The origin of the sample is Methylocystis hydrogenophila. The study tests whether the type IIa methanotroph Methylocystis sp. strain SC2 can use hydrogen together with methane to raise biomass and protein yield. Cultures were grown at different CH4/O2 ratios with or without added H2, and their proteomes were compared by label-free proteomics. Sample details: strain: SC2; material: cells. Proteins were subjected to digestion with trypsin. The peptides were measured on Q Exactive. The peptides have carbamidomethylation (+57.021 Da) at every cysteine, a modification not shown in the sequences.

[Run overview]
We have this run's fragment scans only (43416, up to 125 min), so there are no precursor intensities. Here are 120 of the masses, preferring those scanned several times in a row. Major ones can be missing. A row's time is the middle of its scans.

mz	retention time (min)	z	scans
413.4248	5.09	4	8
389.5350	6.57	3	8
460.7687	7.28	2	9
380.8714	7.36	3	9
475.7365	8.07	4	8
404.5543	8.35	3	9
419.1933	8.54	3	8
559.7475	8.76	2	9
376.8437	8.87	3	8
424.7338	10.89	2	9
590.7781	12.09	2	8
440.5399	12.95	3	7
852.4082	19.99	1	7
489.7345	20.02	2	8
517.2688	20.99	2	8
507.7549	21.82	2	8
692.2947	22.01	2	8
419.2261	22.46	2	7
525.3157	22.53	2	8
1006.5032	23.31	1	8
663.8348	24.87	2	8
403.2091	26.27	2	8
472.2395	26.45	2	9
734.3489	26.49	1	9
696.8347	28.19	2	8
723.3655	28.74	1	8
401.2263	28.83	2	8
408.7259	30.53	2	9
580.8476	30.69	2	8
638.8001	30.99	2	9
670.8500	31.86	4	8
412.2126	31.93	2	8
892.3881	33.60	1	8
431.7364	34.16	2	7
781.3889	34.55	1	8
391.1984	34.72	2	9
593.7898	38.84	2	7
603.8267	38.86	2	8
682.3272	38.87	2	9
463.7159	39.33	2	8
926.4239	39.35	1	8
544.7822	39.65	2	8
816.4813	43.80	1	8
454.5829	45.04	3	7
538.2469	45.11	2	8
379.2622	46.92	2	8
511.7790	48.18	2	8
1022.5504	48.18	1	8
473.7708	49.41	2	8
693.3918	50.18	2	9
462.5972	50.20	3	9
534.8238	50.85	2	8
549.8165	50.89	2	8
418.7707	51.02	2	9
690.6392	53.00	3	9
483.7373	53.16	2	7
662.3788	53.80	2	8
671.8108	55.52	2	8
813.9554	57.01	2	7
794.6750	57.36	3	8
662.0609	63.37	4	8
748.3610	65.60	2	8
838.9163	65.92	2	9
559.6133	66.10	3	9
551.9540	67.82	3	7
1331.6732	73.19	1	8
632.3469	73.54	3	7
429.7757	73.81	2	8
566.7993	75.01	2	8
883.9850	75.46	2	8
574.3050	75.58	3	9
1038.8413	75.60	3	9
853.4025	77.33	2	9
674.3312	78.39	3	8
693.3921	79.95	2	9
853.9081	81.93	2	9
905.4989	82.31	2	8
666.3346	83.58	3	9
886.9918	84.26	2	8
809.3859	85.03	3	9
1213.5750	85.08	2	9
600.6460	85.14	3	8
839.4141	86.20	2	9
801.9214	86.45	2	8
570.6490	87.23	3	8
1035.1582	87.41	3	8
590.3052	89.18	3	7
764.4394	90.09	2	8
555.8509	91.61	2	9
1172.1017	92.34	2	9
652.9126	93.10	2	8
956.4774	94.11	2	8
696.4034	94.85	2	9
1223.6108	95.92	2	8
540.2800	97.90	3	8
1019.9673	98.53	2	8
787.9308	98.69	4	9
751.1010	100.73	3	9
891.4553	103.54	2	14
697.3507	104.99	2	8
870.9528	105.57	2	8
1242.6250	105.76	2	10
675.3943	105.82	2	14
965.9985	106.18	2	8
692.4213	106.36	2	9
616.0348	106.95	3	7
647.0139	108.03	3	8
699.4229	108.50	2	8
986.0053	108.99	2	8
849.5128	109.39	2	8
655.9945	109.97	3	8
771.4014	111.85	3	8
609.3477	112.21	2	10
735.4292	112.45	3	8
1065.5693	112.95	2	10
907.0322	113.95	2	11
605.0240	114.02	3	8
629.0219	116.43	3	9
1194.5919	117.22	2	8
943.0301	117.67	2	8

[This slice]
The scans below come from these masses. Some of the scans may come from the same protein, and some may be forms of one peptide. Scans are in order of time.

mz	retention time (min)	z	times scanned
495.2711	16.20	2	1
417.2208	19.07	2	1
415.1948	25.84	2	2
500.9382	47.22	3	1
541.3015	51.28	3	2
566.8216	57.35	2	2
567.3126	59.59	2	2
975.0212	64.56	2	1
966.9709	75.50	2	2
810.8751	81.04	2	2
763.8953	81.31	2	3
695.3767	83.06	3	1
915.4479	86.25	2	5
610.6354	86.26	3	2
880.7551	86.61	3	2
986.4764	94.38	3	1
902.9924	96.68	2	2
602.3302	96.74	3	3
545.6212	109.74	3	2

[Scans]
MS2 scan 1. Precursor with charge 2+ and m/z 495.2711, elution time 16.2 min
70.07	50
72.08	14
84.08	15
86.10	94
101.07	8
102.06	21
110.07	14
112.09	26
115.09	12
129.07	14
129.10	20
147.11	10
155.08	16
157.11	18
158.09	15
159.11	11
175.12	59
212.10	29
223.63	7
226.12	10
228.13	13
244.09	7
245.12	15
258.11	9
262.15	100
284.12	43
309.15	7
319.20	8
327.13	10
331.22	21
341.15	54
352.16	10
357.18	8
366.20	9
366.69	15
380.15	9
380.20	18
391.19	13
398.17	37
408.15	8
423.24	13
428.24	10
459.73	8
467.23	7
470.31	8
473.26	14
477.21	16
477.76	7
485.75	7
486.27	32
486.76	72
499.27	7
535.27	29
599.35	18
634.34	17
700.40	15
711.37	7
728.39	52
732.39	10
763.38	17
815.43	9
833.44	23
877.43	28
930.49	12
Peaks accounted for:
  175.12 y1 +R
  262.15 y2 +S
  391.19 y3 +E
  732.39 y6 +VLE
  833.44 y7 +T
  470.31 b4
  599.35 b5 +E
  728.39 b6 +E
  815.43 b7 +S
  157.11 y1-H2O
  158.09 y1-NH3
  245.12 y2-NH3
  711.37 b6-NH3
  700.40 a6
  486.27 parent-H2O++
  486.76 parent-NH3++
  72.08 imm(V)
  86.10 imm(L/I)
  102.06 imm(E)
  112.09 imm(R-NH3)
Assignment: RTVLEESR
Est. probability: 99%
From: 30S ribosomal protein S1 (EHO51_09570, A0A3G8M774, Methylocystis rosea)

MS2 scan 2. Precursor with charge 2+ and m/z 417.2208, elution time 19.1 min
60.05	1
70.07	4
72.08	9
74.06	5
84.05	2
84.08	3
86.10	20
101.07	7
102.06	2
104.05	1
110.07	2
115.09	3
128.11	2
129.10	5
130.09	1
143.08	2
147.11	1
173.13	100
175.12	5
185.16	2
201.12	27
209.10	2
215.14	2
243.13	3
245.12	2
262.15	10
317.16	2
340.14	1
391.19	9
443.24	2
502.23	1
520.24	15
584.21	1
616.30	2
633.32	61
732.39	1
Compared with scan 1, this peptide measures about 156.10 Da lighter. The peaks in common include scan 1's y1, y2, y3 and y6.
Peaks accounted for:
  175.12 y1 +R
  262.15 y2 +S
  391.19 y3 +E
  520.24 y4 +E
  633.32 y5 +L
  317.16 y5++
  732.39 y6 +V
  201.12 b2 +TV
  245.12 y2-NH3
  502.23 y4-H2O
  616.30 y5-NH3
  74.06 a1
  173.13 a2
  215.14 LE-CO internal
  243.13 LE internal
  60.05 imm(S)
  72.08 imm(V)
  84.05 imm(E-H2O)
  86.10 imm(L/I)
  102.06 imm(E)
Assignment: TVLEESR
Est. probability: 99%
From: 30S ribosomal protein S1 (EHO51_09570, A0A3G8M774, Methylocystis rosea)

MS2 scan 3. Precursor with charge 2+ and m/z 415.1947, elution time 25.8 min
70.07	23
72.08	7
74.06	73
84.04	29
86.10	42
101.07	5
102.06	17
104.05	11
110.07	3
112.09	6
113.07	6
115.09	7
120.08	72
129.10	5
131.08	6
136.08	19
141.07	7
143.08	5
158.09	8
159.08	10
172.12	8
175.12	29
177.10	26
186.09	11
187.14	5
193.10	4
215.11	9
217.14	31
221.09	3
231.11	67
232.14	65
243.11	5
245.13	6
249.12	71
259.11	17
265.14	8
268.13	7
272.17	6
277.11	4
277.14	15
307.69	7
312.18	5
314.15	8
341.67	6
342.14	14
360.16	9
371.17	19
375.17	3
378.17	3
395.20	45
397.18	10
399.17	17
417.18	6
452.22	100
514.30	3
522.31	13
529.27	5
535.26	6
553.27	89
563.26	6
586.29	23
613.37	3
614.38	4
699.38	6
Peaks accounted for:
  175.12 y1 +R
  232.14 y2 +G
  395.20 y3 +Y
  452.22 y4 +G
  553.27 y5 +T
  277.14 y5++
  277.11 b2 +EF
  158.09 y1-NH3
  215.11 y2-NH3
  378.17 y3-NH3
  535.26 y5-H2O
  268.13 y5-H2O++
  341.67 y6-H2O++
  259.11 b2-H2O
  360.16 b3-H2O
  102.06 a1
  249.12 a2
  131.08 TG-CO internal
  141.07 TG-H2O internal
  159.08 TG internal
  193.10 GY-CO internal
  221.09 GY internal
  74.06 imm(T)
  84.04 imm(E-H2O)
  112.09 imm(R-NH3)
  120.08 imm(F)
  136.08 imm(Y)
Assignment: EFTGYGR
Est. probability: 99%
From: 30S ribosomal protein S1 (EHO51_09570, A0A3G8M774, Methylocystis rosea)

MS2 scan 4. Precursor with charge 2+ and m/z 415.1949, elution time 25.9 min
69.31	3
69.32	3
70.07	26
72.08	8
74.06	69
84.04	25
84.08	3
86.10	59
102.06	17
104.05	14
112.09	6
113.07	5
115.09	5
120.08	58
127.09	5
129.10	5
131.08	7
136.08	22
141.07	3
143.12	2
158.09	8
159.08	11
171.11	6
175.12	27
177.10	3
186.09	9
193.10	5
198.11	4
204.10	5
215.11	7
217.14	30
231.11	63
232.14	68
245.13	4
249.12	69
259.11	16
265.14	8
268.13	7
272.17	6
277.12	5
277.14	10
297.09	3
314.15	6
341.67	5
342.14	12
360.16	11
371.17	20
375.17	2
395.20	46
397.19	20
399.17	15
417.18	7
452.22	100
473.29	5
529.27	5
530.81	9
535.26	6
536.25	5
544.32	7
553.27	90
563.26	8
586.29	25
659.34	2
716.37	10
Same precursor as scan 3 and at about the same time. Shared peaks include scan 3's b2, y1, y2, y3, y4, y5 and y5++.
Peaks accounted for:
  175.12 y1 +R
  232.14 y2 +G
  395.20 y3 +Y
  452.22 y4 +G
  553.27 y5 +T
  277.14 y5++
  277.12 b2 +EF
  158.09 y1-NH3
  215.11 y2-NH3
  535.26 y5-H2O
  536.25 y5-NH3
  268.13 y5-H2O++
  341.67 y6-H2O++
  259.11 b2-H2O
  360.16 b3-H2O
  417.18 b4-H2O
  102.06 a1
  249.12 a2
  131.08 TG-CO internal
  141.07 TG-H2O internal
  159.08 TG internal
  74.06 imm(T)
  84.04 imm(E-H2O)
  112.09 imm(R-NH3)
  120.08 imm(F)
  136.08 imm(Y)
Assignment: EFTGYGR
Est. probability: 99%
From: 30S ribosomal protein S1 (EHO51_09570, A0A3G8M774, Methylocystis rosea)

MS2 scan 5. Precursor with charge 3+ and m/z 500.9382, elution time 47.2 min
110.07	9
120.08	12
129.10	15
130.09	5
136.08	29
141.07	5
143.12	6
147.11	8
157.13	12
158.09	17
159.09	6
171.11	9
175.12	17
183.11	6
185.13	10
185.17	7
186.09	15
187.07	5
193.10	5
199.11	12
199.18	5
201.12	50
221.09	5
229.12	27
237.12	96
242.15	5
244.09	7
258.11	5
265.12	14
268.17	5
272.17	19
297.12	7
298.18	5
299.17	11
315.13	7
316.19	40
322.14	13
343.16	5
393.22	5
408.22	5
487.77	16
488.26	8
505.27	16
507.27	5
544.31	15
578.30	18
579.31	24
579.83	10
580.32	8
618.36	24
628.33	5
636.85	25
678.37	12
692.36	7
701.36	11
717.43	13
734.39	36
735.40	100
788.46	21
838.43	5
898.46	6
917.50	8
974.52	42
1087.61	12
Peaks accounted for:
  147.11 y1 +K
  505.27 y4 +SRD
  618.36 y5 +I
  717.43 y6 +V
  788.46 y7 +A
  917.50 y8 +E
  974.52 y9 +G
  487.77 y9++
  1087.61 y10 +L
  544.31 y10++
  579.83 y11++ +A
  636.85 y12++ +N
  701.36 y13++ +E
  229.12 b2 +VE
  343.16 b3 +N
  129.10 y1-H2O
  130.09 y1-NH3
  628.33 y12-NH3++
  692.36 y13-H2O++
  201.12 a2
  242.15 ALG internal
  258.11 GEA internal
  297.12 ENA-H2O internal
  299.17 NAL internal
  315.13 ENA internal
Assignment: VENALGEAVISRDK
Est. probability: 99%
From: 30S ribosomal protein S1 (EHO51_09570, A0A3G8M774, Methylocystis rosea)

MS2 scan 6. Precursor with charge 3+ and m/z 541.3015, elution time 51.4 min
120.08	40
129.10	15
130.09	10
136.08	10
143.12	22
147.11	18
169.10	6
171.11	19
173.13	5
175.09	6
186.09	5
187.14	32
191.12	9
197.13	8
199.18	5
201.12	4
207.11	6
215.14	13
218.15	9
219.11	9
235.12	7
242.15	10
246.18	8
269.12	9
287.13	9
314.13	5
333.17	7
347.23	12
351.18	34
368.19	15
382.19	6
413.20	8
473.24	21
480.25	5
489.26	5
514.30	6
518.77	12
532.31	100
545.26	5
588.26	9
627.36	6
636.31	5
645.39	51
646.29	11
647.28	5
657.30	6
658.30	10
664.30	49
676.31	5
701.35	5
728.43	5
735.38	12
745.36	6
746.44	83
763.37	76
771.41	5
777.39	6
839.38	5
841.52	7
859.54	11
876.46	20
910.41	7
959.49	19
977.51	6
Peaks accounted for:
  147.11 y1 +K
  246.18 y2 +V
  347.23 y3 +T
  532.31 y5 +GQ
  645.39 y6 +I
  746.44 y7 +T
  351.18 b3 +VNH
  664.30 b6 +PSE
  763.37 b7 +V
  382.19 b7++
  876.46 b8 +L
  977.51 b9 +T
  489.26 b9++
  129.10 y1-H2O
  130.09 y1-NH3
  514.30 y5-H2O
  728.43 y7-H2O
  841.52 y8-H2O
  627.36 y12-H2O++
  333.17 b3-H2O
  646.29 b6-H2O
  647.28 b6-NH3
  745.36 b7-H2O
  959.49 b9-H2O
  480.25 b9-H2O++
  636.31 a6
  735.38 a7
  143.12 IG-CO internal
  171.11 IG internal
  173.13 TV-CO internal
  186.09 GQ internal
  187.14 LT-CO internal
  197.13 LT-H2O internal
  201.12 TV internal
  215.14 LT internal
  235.12 HP internal
  269.12 GQT-H2O internal
  287.13 GQT internal
  314.13 PSE internal
  413.20 PSEV internal
Assignment: VNHPSEVLTIGQTVK
Est. probability: 99%
From: 30S ribosomal protein S1 (EHO51_09570, A0A3G8M774, Methylocystis rosea)

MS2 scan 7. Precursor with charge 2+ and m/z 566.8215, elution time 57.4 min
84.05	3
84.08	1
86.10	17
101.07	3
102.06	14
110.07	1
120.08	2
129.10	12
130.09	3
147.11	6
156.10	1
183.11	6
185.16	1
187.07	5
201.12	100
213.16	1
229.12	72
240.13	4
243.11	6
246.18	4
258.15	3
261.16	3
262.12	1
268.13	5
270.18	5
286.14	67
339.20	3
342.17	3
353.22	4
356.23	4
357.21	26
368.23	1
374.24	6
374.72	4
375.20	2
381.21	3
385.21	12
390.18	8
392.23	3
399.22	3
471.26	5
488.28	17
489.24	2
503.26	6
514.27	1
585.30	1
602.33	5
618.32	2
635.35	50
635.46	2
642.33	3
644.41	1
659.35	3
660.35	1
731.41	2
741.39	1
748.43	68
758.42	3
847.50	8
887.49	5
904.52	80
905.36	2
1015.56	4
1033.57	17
Peaks accounted for:
  147.11 y1 +K
  246.18 y2 +V
  374.24 y3 +Q
  488.28 y4 +N
  635.35 y5 +F
  748.43 y6 +I
  374.72 y6++
  847.50 y7 +V
  904.52 y8 +G
  1033.57 y9 +E
  229.12 b2 +VE
  286.14 b3 +G
  385.21 b4 +V
  129.10 y1-H2O
  130.09 y1-NH3
  356.23 y3-H2O
  357.21 y3-NH3
  471.26 y4-NH3
  618.32 y5-NH3
  731.41 y6-NH3
  1015.56 y9-H2O
  268.13 b3-H2O
  741.39 b7-H2O
  201.12 a2
  258.15 a3
  185.16 VI-CO internal
  187.07 EG internal
  213.16 VI internal
  243.11 NQ internal
  261.16 IF internal
  262.12 FN internal
  270.18 GVI internal
  342.17 NQV internal
  390.18 FNQ internal
  399.22 EGVI internal
  503.26 IFNQ internal
  84.05 imm(E-H2O)
  84.08 imm(K-NH3)
  86.10 imm(L/I)
  101.07 imm(Q)
  102.06 imm(E)
  120.08 imm(F)
Assignment: VEGVIFNQVK
Est. probability: 99%
From: 30S ribosomal protein S1 (EHO51_09570, A0A3G8M774, Methylocystis rosea)

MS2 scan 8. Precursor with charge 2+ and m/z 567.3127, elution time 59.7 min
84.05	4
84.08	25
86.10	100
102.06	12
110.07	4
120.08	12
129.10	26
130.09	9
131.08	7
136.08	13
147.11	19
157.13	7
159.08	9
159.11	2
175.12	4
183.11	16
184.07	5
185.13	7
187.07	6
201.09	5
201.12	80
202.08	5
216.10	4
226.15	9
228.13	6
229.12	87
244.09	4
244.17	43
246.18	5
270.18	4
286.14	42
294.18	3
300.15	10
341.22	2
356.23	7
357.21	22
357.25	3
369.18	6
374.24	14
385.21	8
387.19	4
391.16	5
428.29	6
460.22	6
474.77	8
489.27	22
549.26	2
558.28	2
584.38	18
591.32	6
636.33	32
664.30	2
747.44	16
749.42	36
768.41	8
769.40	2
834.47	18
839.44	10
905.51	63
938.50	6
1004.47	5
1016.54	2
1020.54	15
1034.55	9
Against scan 7, the neutral mass is about 0.98 Da heavier. Recurring here: scan 7's b2, b3, b4, y1, y2 and y3. Shifted by that mass: scan 7's y4 to 489.27, y5 to 636.33, y6 to 749.42, y8 to 905.51, y9 to 1034.55.
Peaks accounted for:
  147.11 y1 +K
  246.18 y2 +V
  374.24 y3 +Q
  489.27 y4 +N(deam)
  636.33 y5 +F
  749.42 y6 +I
  905.51 y8 +GV
  1034.55 y9 +E
  229.12 b2 +VE
  286.14 b3 +G
  385.21 b4 +V
  129.10 y1-H2O
  130.09 y1-NH3
  356.23 y3-H2O
  357.21 y3-NH3
  1016.54 y9-H2O
  201.12 a2
  159.08 EG-CO internal
  187.07 EG internal
  216.10 N(deam)Q-CO internal
  228.13 QV internal
  244.09 N(deam)Q internal
  270.18 GVI internal
  391.16 FN(deam)Q internal
  84.05 imm(E-H2O)
  84.08 imm(K-NH3)
  86.10 imm(L/I)
  102.06 imm(E)
  120.08 imm(F)
Assignment: VEGVIFN(deam)QVK
Est. probability: 99%
From: 30S ribosomal protein S1 (EHO51_09570, A0A3G8M774, Methylocystis rosea)

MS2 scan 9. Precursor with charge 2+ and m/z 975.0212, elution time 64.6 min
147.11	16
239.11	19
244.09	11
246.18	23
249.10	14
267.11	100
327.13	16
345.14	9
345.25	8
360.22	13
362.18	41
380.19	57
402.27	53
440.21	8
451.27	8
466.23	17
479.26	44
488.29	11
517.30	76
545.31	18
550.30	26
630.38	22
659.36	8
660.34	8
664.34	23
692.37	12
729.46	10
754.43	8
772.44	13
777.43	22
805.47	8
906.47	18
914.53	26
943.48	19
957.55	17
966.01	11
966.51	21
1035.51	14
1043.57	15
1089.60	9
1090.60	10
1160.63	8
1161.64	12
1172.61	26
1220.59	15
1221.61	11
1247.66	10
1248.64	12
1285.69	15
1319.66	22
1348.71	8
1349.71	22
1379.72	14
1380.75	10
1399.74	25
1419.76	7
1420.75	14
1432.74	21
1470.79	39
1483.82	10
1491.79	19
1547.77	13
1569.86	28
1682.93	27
Peaks accounted for:
  147.11 y1 +K
  246.18 y2 +V
  345.25 y3 +V
  402.27 y4 +G
  517.30 y5 +D
  630.38 y6 +I
  729.46 y7 +V
  914.53 y9 +GQ
  1043.57 y10 +E
  1172.61 y11 +E
  1285.69 y12 +L
  1399.74 y13 +N
  1470.79 y14 +A
  1569.86 y15 +V
  1682.93 y16 +I
  267.11 b2 +HE
  380.19 b3 +I
  479.26 b4 +V
  550.30 b5 +A
  664.34 b6 +N
  777.43 b7 +L
  906.47 b8 +E
  1035.51 b9 +E
  1220.59 b11 +GQ
  1319.66 b12 +V
  660.34 b12++
  1432.74 b13 +I
  1547.77 b14 +D
  249.10 b2-H2O
  362.18 b3-H2O
  239.11 a2
  451.27 a4
  966.01 parent-H2O++
  966.51 parent-NH3++
Assignment: HEIVANLEEGQVIDGVVK
Est. probability: 99%
From: 30S ribosomal protein S1 (EHO51_09570, A0A3G8M774, Methylocystis rosea)

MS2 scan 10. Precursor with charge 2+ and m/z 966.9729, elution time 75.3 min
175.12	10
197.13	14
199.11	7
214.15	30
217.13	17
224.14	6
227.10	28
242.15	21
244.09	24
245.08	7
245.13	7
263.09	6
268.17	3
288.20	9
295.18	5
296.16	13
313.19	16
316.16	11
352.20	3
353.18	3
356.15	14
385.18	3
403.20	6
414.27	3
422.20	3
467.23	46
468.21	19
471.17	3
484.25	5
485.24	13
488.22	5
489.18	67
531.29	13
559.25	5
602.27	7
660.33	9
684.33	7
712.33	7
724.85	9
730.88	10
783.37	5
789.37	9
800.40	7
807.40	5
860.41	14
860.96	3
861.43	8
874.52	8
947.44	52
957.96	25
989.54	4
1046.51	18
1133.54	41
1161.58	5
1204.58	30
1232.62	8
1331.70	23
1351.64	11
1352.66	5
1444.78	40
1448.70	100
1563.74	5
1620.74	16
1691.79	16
Peaks accounted for:
  175.12 y1 +R
  288.20 y2 +L
  531.29 y5 +GGE
  660.33 y6 +E
  789.37 y7 +E
  860.41 y8 +A
  947.44 y9 +S
  1046.51 y10 +V
  1133.54 y11 +S
  1204.58 y12 +A
  1351.64 y13 +F
  1448.70 y14 +P
  724.85 y14++
  1563.74 y15 +D
  1620.74 y16 +G
  1691.79 y17 +A
  242.15 b2 +QL
  313.19 b3 +A
  485.24 b5 +GD
  800.40 b8 +PFA
  224.14 b2-H2O
  295.18 b3-H2O
  296.16 b3-NH3
  352.20 b4-H2O
  353.18 b4-NH3
  467.23 b5-H2O
  468.21 b5-NH3
  712.33 b7-NH3
  783.37 b8-NH3
  214.15 a2
  957.96 parent-H2O++
  217.13 PF-CO internal
  244.09 AGD internal
  245.13 PF internal
  316.16 PFA internal
  403.20 PFAS internal
Assignment: QLAGDPFASVSAEEGGELR
Est. probability: 90%
From: 30S ribosomal protein S1 (EHO51_09570, A0A3G8M774, Methylocystis rosea)

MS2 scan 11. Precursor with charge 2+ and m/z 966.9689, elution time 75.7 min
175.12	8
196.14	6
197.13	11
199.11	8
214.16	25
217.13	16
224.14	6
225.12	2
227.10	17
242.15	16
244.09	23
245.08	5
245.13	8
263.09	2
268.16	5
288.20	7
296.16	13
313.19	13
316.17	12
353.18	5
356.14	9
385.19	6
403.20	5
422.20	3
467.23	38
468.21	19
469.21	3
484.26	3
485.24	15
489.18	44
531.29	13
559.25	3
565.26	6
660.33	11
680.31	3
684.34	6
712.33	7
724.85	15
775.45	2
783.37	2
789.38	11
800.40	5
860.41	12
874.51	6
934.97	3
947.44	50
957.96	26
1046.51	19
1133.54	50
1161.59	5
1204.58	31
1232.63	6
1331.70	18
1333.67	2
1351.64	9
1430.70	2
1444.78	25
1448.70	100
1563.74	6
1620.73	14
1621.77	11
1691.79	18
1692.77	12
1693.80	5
The same precursor as scan 10 and at about the same time. The peaks in common include that scan's y10, y11, y12, y13, y14, y14++, y15 and y17.
Peaks accounted for:
  175.12 y1 +R
  288.20 y2 +L
  531.29 y5 +GGE
  660.33 y6 +E
  789.38 y7 +E
  860.41 y8 +A
  947.44 y9 +S
  1046.51 y10 +V
  1133.54 y11 +S
  1204.58 y12 +A
  1351.64 y13 +F
  1448.70 y14 +P
  724.85 y14++
  1563.74 y15 +D
  1691.79 y17 +AG
  242.15 b2 +QL
  313.19 b3 +A
  485.24 b5 +GD
  800.40 b8 +PFA
  1430.70 y14-H2O
  224.14 b2-H2O
  225.12 b2-NH3
  296.16 b3-NH3
  353.18 b4-NH3
  467.23 b5-H2O
  468.21 b5-NH3
  565.26 b6-NH3
  712.33 b7-NH3
  783.37 b8-NH3
  214.16 a2
  957.96 parent-H2O++
  217.13 PF-CO internal
  244.09 AGD internal
  245.13 PF internal
  316.17 PFA internal
  403.20 PFAS internal
Assignment: QLAGDPFASVSAEEGGELR
Est. probability: 99%
From: 30S ribosomal protein S1 (EHO51_09570, A0A3G8M774, Methylocystis rosea)

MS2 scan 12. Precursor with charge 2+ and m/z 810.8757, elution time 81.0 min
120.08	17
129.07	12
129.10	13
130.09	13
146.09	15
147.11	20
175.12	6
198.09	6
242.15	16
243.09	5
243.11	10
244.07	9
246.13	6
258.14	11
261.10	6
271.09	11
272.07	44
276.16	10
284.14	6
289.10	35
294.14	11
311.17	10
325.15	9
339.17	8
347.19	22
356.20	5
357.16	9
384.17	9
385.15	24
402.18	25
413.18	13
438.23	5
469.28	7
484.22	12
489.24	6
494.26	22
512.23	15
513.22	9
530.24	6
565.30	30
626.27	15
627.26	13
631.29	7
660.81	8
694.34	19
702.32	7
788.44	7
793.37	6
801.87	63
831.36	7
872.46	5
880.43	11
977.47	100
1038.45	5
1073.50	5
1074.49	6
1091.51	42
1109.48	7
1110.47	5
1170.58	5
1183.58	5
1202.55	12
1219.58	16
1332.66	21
Peaks accounted for:
  147.11 y1 +K
  276.16 y2 +E
  347.19 y3 +A
  494.26 y4 +F
  565.30 y5 +A
  694.34 y6 +E
  977.47 y8 +PW
  489.24 y8++
  1091.51 y9 +N
  1219.58 y10 +Q
  1332.66 y11 +L
  289.10 b2 +QC
  402.18 b3 +L
  530.24 b4 +Q
  129.10 y1-H2O
  130.09 y1-NH3
  258.14 y2-H2O
  1073.50 y9-H2O
  1074.49 y9-NH3
  1202.55 y10-NH3
  271.09 b2-H2O
  272.07 b2-NH3
  384.17 b3-H2O
  385.15 b3-NH3
  512.23 b4-H2O
  513.22 b4-NH3
  626.27 b5-H2O
  627.26 b5-NH3
  1038.45 b8-H2O
  1109.48 b9-H2O
  1110.47 b9-NH3
  261.10 a2
  801.87 parent-H2O++
  242.15 LQ internal
  284.14 PW internal
  413.18 PWE internal
  484.22 PWEA internal
  631.29 PWEAF internal
  702.32 PWEAFA internal
  120.08 imm(F)
Assignment: QCLQNPWEAFAEK
Est. probability: 99%
From: 30S ribosomal protein S1 (EHO51_09570, A0A3G8M774, Methylocystis rosea)

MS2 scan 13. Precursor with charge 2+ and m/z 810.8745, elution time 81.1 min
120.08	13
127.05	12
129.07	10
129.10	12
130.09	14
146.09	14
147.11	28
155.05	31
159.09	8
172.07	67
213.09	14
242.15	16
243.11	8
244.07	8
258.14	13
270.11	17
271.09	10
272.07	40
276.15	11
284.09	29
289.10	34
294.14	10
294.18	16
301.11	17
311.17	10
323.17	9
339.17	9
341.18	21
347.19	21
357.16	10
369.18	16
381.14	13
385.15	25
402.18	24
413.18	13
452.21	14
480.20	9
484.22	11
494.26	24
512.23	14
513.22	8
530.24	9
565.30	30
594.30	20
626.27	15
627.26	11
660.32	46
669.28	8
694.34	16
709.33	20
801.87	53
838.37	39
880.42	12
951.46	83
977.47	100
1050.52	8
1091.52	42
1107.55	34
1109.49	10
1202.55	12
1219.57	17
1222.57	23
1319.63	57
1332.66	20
Same precursor as scan 12 and at about the same time. Shared peaks include scan 12's y3, y4, y5, y6, y8, y9, y10 and y11.
Peaks accounted for:
  147.11 y1 +K
  276.15 y2 +E
  347.19 y3 +A
  494.26 y4 +F
  565.30 y5 +A
  694.34 y6 +E
  880.42 y7 +W
  977.47 y8 +P
  1091.52 y9 +N
  1219.57 y10 +Q
  1332.66 y11 +L
  289.10 b2 +QC
  402.18 b3 +L
  530.24 b4 +Q
  129.10 y1-H2O
  130.09 y1-NH3
  258.14 y2-H2O
  1202.55 y10-NH3
  271.09 b2-H2O
  272.07 b2-NH3
  385.15 b3-NH3
  512.23 b4-H2O
  513.22 b4-NH3
  626.27 b5-H2O
  627.26 b5-NH3
  1109.49 b9-H2O
  801.87 parent-H2O++
  242.15 LQ internal
  413.18 PWE internal
  484.22 PWEA internal
  120.08 imm(F)
  159.09 imm(W)
Assignment: QCLQNPWEAFAEK
Est. probability: 99%
From: 30S ribosomal protein S1 (EHO51_09570, A0A3G8M774, Methylocystis rosea)
Probable second peptide in the scan: GNEPDGVLEDNWFK, charge 2, m/z 810.37; its peaks: b2 172.07, y2 294.18, b3 301.11, y4 594.30, b7 669.28, y5 709.33, y6 838.37, y7 951.46, y8 1050.52, y9 1107.55, y10 1222.57, y11 1319.63

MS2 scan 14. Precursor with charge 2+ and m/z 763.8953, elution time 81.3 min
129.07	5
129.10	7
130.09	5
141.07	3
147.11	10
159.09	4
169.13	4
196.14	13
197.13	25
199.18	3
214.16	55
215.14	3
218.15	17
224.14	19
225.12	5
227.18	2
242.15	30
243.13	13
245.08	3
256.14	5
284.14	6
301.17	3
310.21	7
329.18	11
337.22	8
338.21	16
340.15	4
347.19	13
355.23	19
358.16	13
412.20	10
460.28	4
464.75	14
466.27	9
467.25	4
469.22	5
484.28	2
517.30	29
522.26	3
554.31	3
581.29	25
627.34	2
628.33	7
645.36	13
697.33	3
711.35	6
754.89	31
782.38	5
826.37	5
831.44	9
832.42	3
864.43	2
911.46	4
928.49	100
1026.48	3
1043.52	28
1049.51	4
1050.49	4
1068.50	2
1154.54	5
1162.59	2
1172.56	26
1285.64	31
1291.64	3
Peaks accounted for:
  147.11 y1 +K
  218.15 y2 +A
  347.19 y3 +E
  460.28 y4 +I
  517.30 y5 +G
  645.36 y6 +Q
  831.44 y7 +W
  928.49 y8 +P
  464.75 y8++
  1043.52 y9 +D
  522.26 y9++
  1172.56 y10 +E
  1285.64 y11 +L
  242.15 b2 +QL
  355.23 b3 +L
  484.28 b4 +E
  129.10 y1-H2O
  130.09 y1-NH3
  329.18 y3-H2O
  627.34 y6-H2O
  628.33 y6-NH3
  911.46 y8-NH3
  1154.54 y10-H2O
  224.14 b2-H2O
  225.12 b2-NH3
  337.22 b3-H2O
  338.21 b3-NH3
  466.27 b4-H2O
  467.25 b4-NH3
  581.29 b5-H2O
  864.43 b7-H2O
  1049.51 b9-H2O
  1050.49 b9-NH3
  1162.59 b10-H2O
  1291.64 b11-H2O
  214.16 a2
  754.89 parent-H2O++
  199.18 LL-CO internal
  215.14 LE-CO internal
  227.18 LL internal
  243.13 LE internal
  245.08 ED internal
  256.14 PW-CO internal
  284.14 PW internal
  340.15 LED-H2O internal
  358.16 LED internal
  412.20 PWQ internal
  469.22 PWQG internal
  711.35 PWQGIE internal
  159.09 imm(W)
Assignment: QLLEDPWQGIEAK
Est. probability: 99%
From: 30S ribosomal protein S1 (EHO51_09570, A0A3G8M774, Methylocystis rosea)

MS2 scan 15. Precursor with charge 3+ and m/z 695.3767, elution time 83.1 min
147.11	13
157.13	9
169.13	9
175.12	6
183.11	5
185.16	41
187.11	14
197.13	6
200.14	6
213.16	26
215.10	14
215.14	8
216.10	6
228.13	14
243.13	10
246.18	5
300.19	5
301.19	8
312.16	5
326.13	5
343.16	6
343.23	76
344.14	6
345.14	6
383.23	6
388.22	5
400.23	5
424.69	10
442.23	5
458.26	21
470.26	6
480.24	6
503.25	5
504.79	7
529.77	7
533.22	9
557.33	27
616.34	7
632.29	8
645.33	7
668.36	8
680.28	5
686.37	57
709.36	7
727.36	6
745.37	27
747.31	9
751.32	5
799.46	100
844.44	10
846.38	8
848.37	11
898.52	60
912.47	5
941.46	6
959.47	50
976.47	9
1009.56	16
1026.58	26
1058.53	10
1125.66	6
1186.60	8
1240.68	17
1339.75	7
Peaks accounted for:
  147.11 y1 +K
  246.18 y2 +V
  343.23 y3 +P
  458.26 y4 +D
  557.33 y5 +V
  686.37 y6 +E
  799.46 y7 +L
  400.23 y7++
  898.52 y8 +V
  1026.58 y9 +Q
  1125.66 y10 +V
  1240.68 y11 +D
  1339.75 y12 +V
  213.16 b2 +IV
  300.19 b3 +S
  616.34 b6 +TSQ
  745.37 b7 +E
  844.44 b8 +V
  959.47 b9 +D
  1058.53 b10 +V
  1186.60 b11 +Q
  668.36 y6-H2O
  1009.56 y9-NH3
  504.79 y9-H2O++
  383.23 b4-H2O
  470.26 b5-H2O
  727.36 b7-H2O
  941.46 b9-H2O
  185.16 a2
  169.13 PV-CO internal
  187.11 VS internal
  197.13 PV internal
  200.14 VQ-CO internal
  215.10 VD internal
  215.14 LE-CO internal
  216.10 SQ internal
  228.13 VQ internal
  243.13 LE internal
  312.16 VDP internal
  326.13 EVD-H2O internal
  343.16 DVQ internal
  344.14 EVD internal
  345.14 SQE internal
  442.23 VDVQ internal
Assignment: IVSTSQEVDVQVLEVDPVK
Est. probability: 99%
From: 30S ribosomal protein S1 (EHO51_09570, A0A3G8M774, Methylocystis rosea)

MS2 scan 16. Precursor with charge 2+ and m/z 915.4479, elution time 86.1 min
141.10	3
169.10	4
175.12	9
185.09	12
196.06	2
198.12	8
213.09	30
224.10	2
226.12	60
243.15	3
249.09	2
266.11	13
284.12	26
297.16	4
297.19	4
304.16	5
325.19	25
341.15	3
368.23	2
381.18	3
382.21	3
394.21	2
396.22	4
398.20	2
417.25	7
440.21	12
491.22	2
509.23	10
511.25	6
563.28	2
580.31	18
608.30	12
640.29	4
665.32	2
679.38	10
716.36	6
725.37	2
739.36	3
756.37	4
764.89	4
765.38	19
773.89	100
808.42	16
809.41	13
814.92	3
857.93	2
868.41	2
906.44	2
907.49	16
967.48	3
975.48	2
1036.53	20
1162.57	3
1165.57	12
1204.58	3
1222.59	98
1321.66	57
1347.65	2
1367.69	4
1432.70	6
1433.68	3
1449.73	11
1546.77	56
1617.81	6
Peaks accounted for:
  175.12 y1 +R
  304.16 y2 +E
  417.25 y3 +L
  580.31 y4 +Y
  679.38 y5 +V
  808.42 y6 +E
  907.49 y7 +V
  1036.53 y8 +E
  1165.57 y9 +E
  1222.59 y10 +G
  1321.66 y11 +V
  1449.73 y12 +Q
  725.37 y12++
  1546.77 y13 +P
  773.89 y13++
  1617.81 y14 +A
  809.41 y14++
  857.93 y15++ +P
  213.09 b2 +DP
  284.12 b3 +A
  381.18 b4 +P
  509.23 b5 +Q
  608.30 b6 +V
  665.32 b7 +G
  563.28 y4-NH3
  1204.58 y10-H2O
  1432.70 y12-NH3
  716.36 y12-H2O++
  764.89 y13-H2O++
  765.38 y13-NH3++
  266.11 b3-H2O
  491.22 b5-H2O
  185.09 a2
  906.44 parent-H2O++
  141.10 PA-CO internal
  169.10 PA internal
  198.12 PQ-CO internal
  226.12 PQ internal
  297.16 APQ internal
  325.19 PQV internal
  382.21 PQVG internal
  394.21 PAPQ internal
  396.22 APQV internal
  511.25 PQVGE internal
  640.29 PQVGEE internal
Assignment: DPAPQVGEEVEVYLER
Est. probability: 99%
From: 30S ribosomal protein S1 (EHO51_09570, A0A3G8M774, Methylocystis rosea)

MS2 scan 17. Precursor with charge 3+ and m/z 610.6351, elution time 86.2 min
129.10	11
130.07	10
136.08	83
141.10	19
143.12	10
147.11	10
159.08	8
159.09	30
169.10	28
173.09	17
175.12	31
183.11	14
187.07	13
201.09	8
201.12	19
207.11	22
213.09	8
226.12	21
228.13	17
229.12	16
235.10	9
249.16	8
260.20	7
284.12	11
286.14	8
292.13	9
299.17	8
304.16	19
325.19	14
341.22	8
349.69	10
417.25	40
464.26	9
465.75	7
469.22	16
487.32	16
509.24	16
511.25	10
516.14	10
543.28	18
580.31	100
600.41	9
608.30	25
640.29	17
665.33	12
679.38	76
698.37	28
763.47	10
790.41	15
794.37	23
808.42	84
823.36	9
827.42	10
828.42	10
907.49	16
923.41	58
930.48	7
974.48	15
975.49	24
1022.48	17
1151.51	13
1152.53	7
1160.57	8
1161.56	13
Same neutral mass as scan 16, at another charge and at about the same time. Recurring here: scan 16's b7, y1, y2, y3, y4, y5, y6 and y7.
Peaks accounted for:
  175.12 y1 +R
  304.16 y2 +E
  417.25 y3 +L
  580.31 y4 +Y
  679.38 y5 +V
  808.42 y6 +E
  907.49 y7 +V
  213.09 b2 +DP
  284.12 b3 +A
  509.24 b5 +PQ
  608.30 b6 +V
  665.33 b7 +G
  794.37 b8 +E
  923.41 b9 +E
  1022.48 b10 +V
  1151.51 b11 +E
  790.41 y6-H2O
  141.10 PA-CO internal
  159.08 GE-CO internal
  169.10 PA internal
  187.07 GE internal
  201.12 EV-CO internal
  226.12 PQ internal
  228.13 QV internal
  229.12 EV internal
  286.14 VGE internal
  325.19 PQV internal
  511.25 PQVGE internal
  640.29 PQVGEE internal
  136.08 imm(Y)
Assignment: DPAPQVGEEVEVYLER
Est. probability: 98%
From: 30S ribosomal protein S1 (EHO51_09570, A0A3G8M774, Methylocystis rosea)

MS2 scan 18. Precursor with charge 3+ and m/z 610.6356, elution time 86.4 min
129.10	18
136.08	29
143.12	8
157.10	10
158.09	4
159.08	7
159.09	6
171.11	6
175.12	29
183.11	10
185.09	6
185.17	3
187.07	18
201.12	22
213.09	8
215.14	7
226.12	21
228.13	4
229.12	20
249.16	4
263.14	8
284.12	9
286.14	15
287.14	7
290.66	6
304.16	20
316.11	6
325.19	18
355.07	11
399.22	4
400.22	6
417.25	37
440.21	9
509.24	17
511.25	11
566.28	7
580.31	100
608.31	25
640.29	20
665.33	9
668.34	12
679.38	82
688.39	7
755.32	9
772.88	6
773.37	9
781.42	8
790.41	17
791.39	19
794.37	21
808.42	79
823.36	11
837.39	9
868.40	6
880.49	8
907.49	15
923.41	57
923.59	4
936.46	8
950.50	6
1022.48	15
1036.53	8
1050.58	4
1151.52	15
The same precursor as scan 17 and at about the same time. The peaks in common include that scan's b11, y1, y2, y3, y4, y5, y6 and y7.
Peaks accounted for:
  175.12 y1 +R
  304.16 y2 +E
  417.25 y3 +L
  580.31 y4 +Y
  290.66 y4++
  679.38 y5 +V
  808.42 y6 +E
  907.49 y7 +V
  1036.53 y8 +E
  213.09 b2 +DP
  284.12 b3 +A
  509.24 b5 +PQ
  608.31 b6 +V
  665.33 b7 +G
  794.37 b8 +E
  923.41 b9 +E
  1022.48 b10 +V
  1151.52 b11 +E
  158.09 y1-NH3
  287.14 y2-NH3
  400.22 y3-NH3
  790.41 y6-H2O
  185.09 a2
  129.10 VG-CO internal
  157.10 VG internal
  159.08 GE-CO internal
  187.07 GE internal
  201.12 EV-CO internal
  226.12 PQ internal
  228.13 QV internal
  229.12 EV internal
  263.14 VY internal
  286.14 VGE internal
  316.11 GEE internal
  325.19 PQV internal
  511.25 PQVGE internal
  640.29 PQVGEE internal
  136.08 imm(Y)
Assignment: DPAPQVGEEVEVYLER
Est. probability: 99%
From: 30S ribosomal protein S1 (EHO51_09570, A0A3G8M774, Methylocystis rosea)

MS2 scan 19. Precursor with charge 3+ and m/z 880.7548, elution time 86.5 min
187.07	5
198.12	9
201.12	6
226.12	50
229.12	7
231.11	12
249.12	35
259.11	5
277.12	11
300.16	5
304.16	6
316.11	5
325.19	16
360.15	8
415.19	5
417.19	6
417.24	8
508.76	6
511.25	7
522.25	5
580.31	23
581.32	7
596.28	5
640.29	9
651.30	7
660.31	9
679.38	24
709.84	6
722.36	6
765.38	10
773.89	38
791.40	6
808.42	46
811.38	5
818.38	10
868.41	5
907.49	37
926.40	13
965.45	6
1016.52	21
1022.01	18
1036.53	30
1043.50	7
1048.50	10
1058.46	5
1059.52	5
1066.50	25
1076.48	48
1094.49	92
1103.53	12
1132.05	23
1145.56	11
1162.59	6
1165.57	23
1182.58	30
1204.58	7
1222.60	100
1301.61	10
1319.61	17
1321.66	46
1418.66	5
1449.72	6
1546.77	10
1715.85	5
Against scan 18, the neutral mass is about 810.36 Da heavier. Shared peaks include scan 18's y2, y3, y4, y5, y6, y7 and y8. Moved by the same mass: that scan's b3 to 1094.49 (b10 here), b5 to 1319.61 (b12 here), b6 to 1418.66 (b13 here).
Peaks accounted for:
  304.16 y2 +ER
  417.24 y3 +L
  580.31 y4 +Y
  679.38 y5 +V
  808.42 y6 +E
  907.49 y7 +V
  1036.53 y8 +E
  1165.57 y9 +E
  1222.60 y10 +G
  1321.66 y11 +V
  1449.72 y12 +Q
  1546.77 y13 +P
  773.89 y13++
  1022.01 y18++
  1103.53 y19++ +Y
  1132.05 y20++ +G
  1182.58 y21++ +T
  277.12 b2 +EF
  811.38 b7
  926.40 b8 +D
  1094.49 b10 +PA
  596.28 b11++ +P
  1319.61 b12 +Q
  660.31 b12++
  1418.66 b13 +V
  709.84 b13++
  1204.58 y10-H2O
  765.38 y13-NH3++
  360.15 b3-H2O
  1076.48 b10-H2O
  651.30 b12-H2O++
  249.12 a2
  1066.50 a10
  187.07 GE internal
  198.12 PQ-CO internal
  201.12 EV-CO internal
  226.12 PQ internal
  229.12 EV internal
  316.11 GEE internal
  325.19 PQV internal
  415.19 VGEE internal
  511.25 PQVGE internal
  640.29 PQVGEE internal
Assignment: EFTGYGRDPAPQVGEEVEVYLER
Est. probability: 99%
From: 30S ribosomal protein S1 (EHO51_09570, A0A3G8M774, Methylocystis rosea)

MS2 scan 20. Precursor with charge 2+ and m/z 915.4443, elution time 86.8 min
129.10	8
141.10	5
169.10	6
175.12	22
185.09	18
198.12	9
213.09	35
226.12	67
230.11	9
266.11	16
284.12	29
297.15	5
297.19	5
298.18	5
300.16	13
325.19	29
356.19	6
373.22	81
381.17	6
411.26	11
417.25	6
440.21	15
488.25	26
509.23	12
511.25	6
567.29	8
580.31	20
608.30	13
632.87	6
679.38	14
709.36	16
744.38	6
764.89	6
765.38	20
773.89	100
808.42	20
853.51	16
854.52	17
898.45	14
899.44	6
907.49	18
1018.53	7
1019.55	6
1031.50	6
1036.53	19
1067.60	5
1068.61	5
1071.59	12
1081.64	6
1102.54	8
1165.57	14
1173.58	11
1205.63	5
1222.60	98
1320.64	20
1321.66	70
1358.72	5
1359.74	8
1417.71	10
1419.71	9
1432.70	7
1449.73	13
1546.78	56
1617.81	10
The same precursor as scan 16. Recurring here: scan 16's y8, y9, y10, y11, y12, y13, y13++ and y14.
Peaks accounted for:
  175.12 y1 +R
  417.25 y3 +LE
  580.31 y4 +Y
  679.38 y5 +V
  808.42 y6 +E
  907.49 y7 +V
  1036.53 y8 +E
  1165.57 y9 +E
  1222.60 y10 +G
  1321.66 y11 +V
  1449.73 y12 +Q
  1546.78 y13 +P
  773.89 y13++
  1617.81 y14 +A
  213.09 b2 +DP
  284.12 b3 +A
  381.17 b4 +P
  509.23 b5 +Q
  608.30 b6 +V
  1018.53 y8-H2O
  1432.70 y12-NH3
  764.89 y13-H2O++
  765.38 y13-NH3++
  266.11 b3-H2O
  185.09 a2
  141.10 PA-CO internal
  169.10 PA internal
  198.12 PQ-CO internal
  226.12 PQ internal
  297.15 APQ internal
  325.19 PQV internal
  511.25 PQVGE internal
Assignment: DPAPQVGEEVEVYLER
Est. probability: 99%
From: 30S ribosomal protein S1 (EHO51_09570, A0A3G8M774, Methylocystis rosea)

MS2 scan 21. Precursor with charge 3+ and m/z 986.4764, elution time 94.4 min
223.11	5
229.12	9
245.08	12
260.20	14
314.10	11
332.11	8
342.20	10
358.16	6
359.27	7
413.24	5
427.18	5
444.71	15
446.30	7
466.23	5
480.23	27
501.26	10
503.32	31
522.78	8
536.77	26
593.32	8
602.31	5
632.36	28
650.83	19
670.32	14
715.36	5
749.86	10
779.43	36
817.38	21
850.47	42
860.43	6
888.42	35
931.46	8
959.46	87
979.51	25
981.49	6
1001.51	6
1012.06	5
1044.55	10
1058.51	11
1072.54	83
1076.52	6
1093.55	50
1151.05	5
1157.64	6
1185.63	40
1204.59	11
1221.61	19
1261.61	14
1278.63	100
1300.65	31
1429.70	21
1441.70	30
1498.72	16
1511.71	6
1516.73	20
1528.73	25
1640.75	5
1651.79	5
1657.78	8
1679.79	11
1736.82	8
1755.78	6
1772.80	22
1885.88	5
Peaks accounted for:
  260.20 y2 +IK
  359.27 y3 +V
  446.30 y4 +S
  503.32 y5 +G
  632.36 y6 +E
  779.43 y7 +F
  850.47 y8 +A
  979.51 y9 +E
  1093.55 y10 +N
  1221.61 y11 +Q
  1278.63 y12 +G
  1441.70 y13 +Y
  1528.73 y14 +S
  1657.78 y15 +E
  1772.80 y16 +D
  1885.88 y17 +L
  670.32 b6
  817.38 b7 +F
  888.42 b8 +A
  444.71 b8++
  959.46 b9 +A
  480.23 b9++
  1072.54 b10 +L
  536.77 b10++
  1185.63 b11 +L
  593.32 b11++
  1300.65 b12 +D
  650.83 b12++
  1429.70 b13 +E
  715.36 b13++
  1516.73 b14 +S
  1679.79 b15 +Y
  1736.82 b16 +G
  1076.52 y10-NH3
  1204.59 y11-NH3
  602.31 y11-H2O++
  1261.61 y12-NH3
  1511.71 y14-NH3
  1640.75 y15-NH3
  1755.78 y16-NH3
  1498.72 b14-H2O
  749.86 b14-H2O++
  860.43 a8
  931.46 a9
  1044.55 a10
  1157.64 a11
  1651.79 a15
  229.12 LD internal
  245.08 ED internal
  314.10 DES-H2O internal
  332.11 DES internal
  342.20 LLD internal
  358.16 LDE internal
  413.24 ALLD internal
Assignment: APTREDFAALLDESYGQNEAFEGSVIK
Est. probability: 99%
From: 30S ribosomal protein S1 (EHO51_09570, A0A3G8M774, Methylocystis rosea)

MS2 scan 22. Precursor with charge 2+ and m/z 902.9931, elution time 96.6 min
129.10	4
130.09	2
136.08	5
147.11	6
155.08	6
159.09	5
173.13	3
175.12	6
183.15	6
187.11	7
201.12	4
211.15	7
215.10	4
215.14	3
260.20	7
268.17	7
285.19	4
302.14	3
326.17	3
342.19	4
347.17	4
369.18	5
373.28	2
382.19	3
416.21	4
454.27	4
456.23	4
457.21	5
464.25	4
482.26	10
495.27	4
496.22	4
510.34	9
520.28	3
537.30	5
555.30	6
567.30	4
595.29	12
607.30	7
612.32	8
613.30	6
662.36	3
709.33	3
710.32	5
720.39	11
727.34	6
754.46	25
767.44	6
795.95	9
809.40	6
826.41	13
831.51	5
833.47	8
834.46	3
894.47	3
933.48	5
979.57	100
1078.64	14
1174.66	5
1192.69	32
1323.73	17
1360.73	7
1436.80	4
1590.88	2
Peaks accounted for:
  147.11 y1 +K
  260.20 y2 +L
  373.28 y3 +I
  510.34 y4 +H
  754.46 y6 +PF
  979.57 y8 +PQ
  1078.64 y9 +V
  1192.69 y10 +N
  1323.73 y11 +M
  662.36 y11++
  1436.80 y12 +L
  767.44 y13++ +P
  1590.88 y14 +G
  795.95 y14++
  215.10 b2 +DV
  369.18 b4 +GP
  482.26 b5 +L
  613.30 b6 +M
  727.34 b7 +N
  826.41 b8 +V
  129.10 y1-H2O
  130.09 y1-NH3
  464.25 b5-H2O
  595.29 b6-H2O
  709.33 b7-H2O
  710.32 b7-NH3
  809.40 b8-NH3
  187.11 a2
  454.27 a5
  894.47 parent-NH3++
  155.08 GP internal
  183.15 PL-CO internal
  211.15 PL internal
  268.17 GPL internal
  342.19 PLM internal
  382.19 PFH internal
  456.23 PLMN internal
  495.27 PFHI internal
  555.30 PLMNV internal
  607.30 PQPFH internal
  720.39 PQPFHI internal
Assignment: DVGPLMNVPQPFHILK
Est. probability: 99%
From: 30S ribosomal protein S1 (EHO51_09570, A0A3G8M774, Methylocystis rosea)
Probable second peptide in the scan: AQFVWSQQPAIYLVR, charge 2, m/z 903.49; its peaks: y1 175.12, b3 347.17, y7 831.51, y10 1174.66, y11 1360.73

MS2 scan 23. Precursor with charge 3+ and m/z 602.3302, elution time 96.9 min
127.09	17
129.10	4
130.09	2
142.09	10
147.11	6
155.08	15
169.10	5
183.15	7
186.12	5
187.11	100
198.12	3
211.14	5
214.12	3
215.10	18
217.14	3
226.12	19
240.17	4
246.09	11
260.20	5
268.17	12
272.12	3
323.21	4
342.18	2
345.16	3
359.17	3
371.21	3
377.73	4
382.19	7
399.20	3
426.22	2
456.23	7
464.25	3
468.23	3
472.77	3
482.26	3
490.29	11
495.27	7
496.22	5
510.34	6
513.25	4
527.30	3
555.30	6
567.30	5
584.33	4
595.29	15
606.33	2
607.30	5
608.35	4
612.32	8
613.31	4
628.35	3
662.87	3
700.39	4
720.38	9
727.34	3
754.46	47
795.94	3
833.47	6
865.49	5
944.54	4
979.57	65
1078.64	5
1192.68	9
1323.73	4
Same neutral mass as scan 22, at another charge and at about the same time. The peaks in common include scan 22's y2, y4, y6, y8, y9, y10, y11 and y14++.
Peaks accounted for:
  147.11 y1 +K
  260.20 y2 +L
  510.34 y4 +HI
  754.46 y6 +PF
  377.73 y6++
  979.57 y8 +PQ
  490.29 y8++
  1078.64 y9 +V
  1192.68 y10 +N
  1323.73 y11 +M
  795.94 y14++ +GPL
  215.10 b2 +DV
  272.12 b3 +G
  482.26 b5 +PL
  727.34 b7 +MN
  129.10 y1-H2O
  130.09 y1-NH3
  865.49 y7-NH3
  464.25 b5-H2O
  595.29 b6-H2O
  187.11 a2
  127.09 GP-CO internal
  155.08 GP internal
  183.15 PL-CO internal
  186.12 NV-CO internal
  198.12 PQ-CO internal
  211.14 PL internal
  214.12 NV internal
  226.12 PQ internal
  246.09 MN internal
  268.17 GPL internal
  342.18 PLM internal
  345.16 MNV internal
  359.17 LMN internal
  382.19 PFH internal
  399.20 GPLM internal
  456.23 PLMN internal
  495.27 PFHI internal
  555.30 PLMNV internal
  607.30 PQPFH internal
  608.35 PFHIL internal
  720.38 PQPFHI internal
Assignment: DVGPLMNVPQPFHILK
Est. probability: 99%
From: 30S ribosomal protein S1 (EHO51_09570, A0A3G8M774, Methylocystis rosea)

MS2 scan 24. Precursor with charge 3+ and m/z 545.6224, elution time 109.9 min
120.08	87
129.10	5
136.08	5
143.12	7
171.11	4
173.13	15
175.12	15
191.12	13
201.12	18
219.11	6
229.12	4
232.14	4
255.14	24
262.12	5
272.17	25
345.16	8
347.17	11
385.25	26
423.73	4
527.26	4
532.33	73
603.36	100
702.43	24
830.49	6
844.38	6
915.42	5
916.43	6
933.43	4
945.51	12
Peaks accounted for:
  175.12 y1 +R
  272.17 y2 +P
  385.25 y3 +L
  532.33 y4 +F
  603.36 y5 +A
  702.43 y6 +V
  830.49 y8 +GA
  945.51 y9 +D
  262.12 b3 +GGF
  933.43 b10
  255.14 y2-NH3
  345.16 b4-H2O
  844.38 b9-H2O
  915.42 b10-H2O
  143.12 AV-CO internal
  171.11 AV internal
  173.13 TV-CO internal
  191.12 AF-CO internal
  201.12 TV internal
  219.11 AF internal
  229.12 DL internal
  120.08 imm(F)
Assignment: GGFTVDLDGAVAFLPR
Est. probability: 99%
From: 30S ribosomal protein S1 (EHO51_09570, A0A3G8M774, Methylocystis rosea)

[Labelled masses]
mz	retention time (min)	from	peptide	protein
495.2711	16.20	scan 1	RTVLEESR	30S ribosomal protein S1 (A0A3G8M774)
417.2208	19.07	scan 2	TVLEESR	30S ribosomal protein S1 (A0A3G8M774)
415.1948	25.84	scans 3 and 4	EFTGYGR	30S ribosomal protein S1 (A0A3G8M774)
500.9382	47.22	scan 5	VENALGEAVISRDK	30S ribosomal protein S1 (A0A3G8M774)
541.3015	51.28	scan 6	VNHPSEVLTIGQTVK	30S ribosomal protein S1 (A0A3G8M774)
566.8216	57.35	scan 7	VEGVIFNQVK	30S ribosomal protein S1 (A0A3G8M774)
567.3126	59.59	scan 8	VEGVIFN(deam)QVK	30S ribosomal protein S1 (A0A3G8M774)
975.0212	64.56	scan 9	HEIVANLEEGQVIDGVVK	30S ribosomal protein S1 (A0A3G8M774)
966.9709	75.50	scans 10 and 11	QLAGDPFASVSAEEGGELR	30S ribosomal protein S1 (A0A3G8M774)
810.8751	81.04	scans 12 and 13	QCLQNPWEAFAEK	30S ribosomal protein S1 (A0A3G8M774)
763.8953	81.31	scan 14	QLLEDPWQGIEAK	30S ribosomal protein S1 (A0A3G8M774)
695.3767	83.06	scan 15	IVSTSQEVDVQVLEVDPVK	30S ribosomal protein S1 (A0A3G8M774)
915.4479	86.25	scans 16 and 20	DPAPQVGEEVEVYLER	30S ribosomal protein S1 (A0A3G8M774)
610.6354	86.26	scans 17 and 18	DPAPQVGEEVEVYLER	30S ribosomal protein S1 (A0A3G8M774)
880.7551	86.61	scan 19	EFTGYGRDPAPQVGEEVEVYLER	30S ribosomal protein S1 (A0A3G8M774)
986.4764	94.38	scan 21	APTREDFAALLDESYGQNEAFEGSVIK	30S ribosomal protein S1 (A0A3G8M774)
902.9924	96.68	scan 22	DVGPLMNVPQPFHILK	30S ribosomal protein S1 (A0A3G8M774)
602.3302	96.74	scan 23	DVGPLMNVPQPFHILK	30S ribosomal protein S1 (A0A3G8M774)
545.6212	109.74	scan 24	GGFTVDLDGAVAFLPR	30S ribosomal protein S1 (A0A3G8M774)

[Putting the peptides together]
- Scans 1, 2, 3, 4, 5, 6, 7, 8, 9, 10, 11, 12, 13, 14, 15, 16, 17, 18, 19, 20, 21, 22, 23 and 24: 16 peptides of 30S ribosomal protein S1 (EHO51_09570, A0A3G8M774, Methylocystis rosea). These scans cover residues 8-34, 61-97, 117-142, 152-167, 180-187, 192-209, 237-251, 270-282, 330-348, 357-369 and 444-462 of its 581 residues.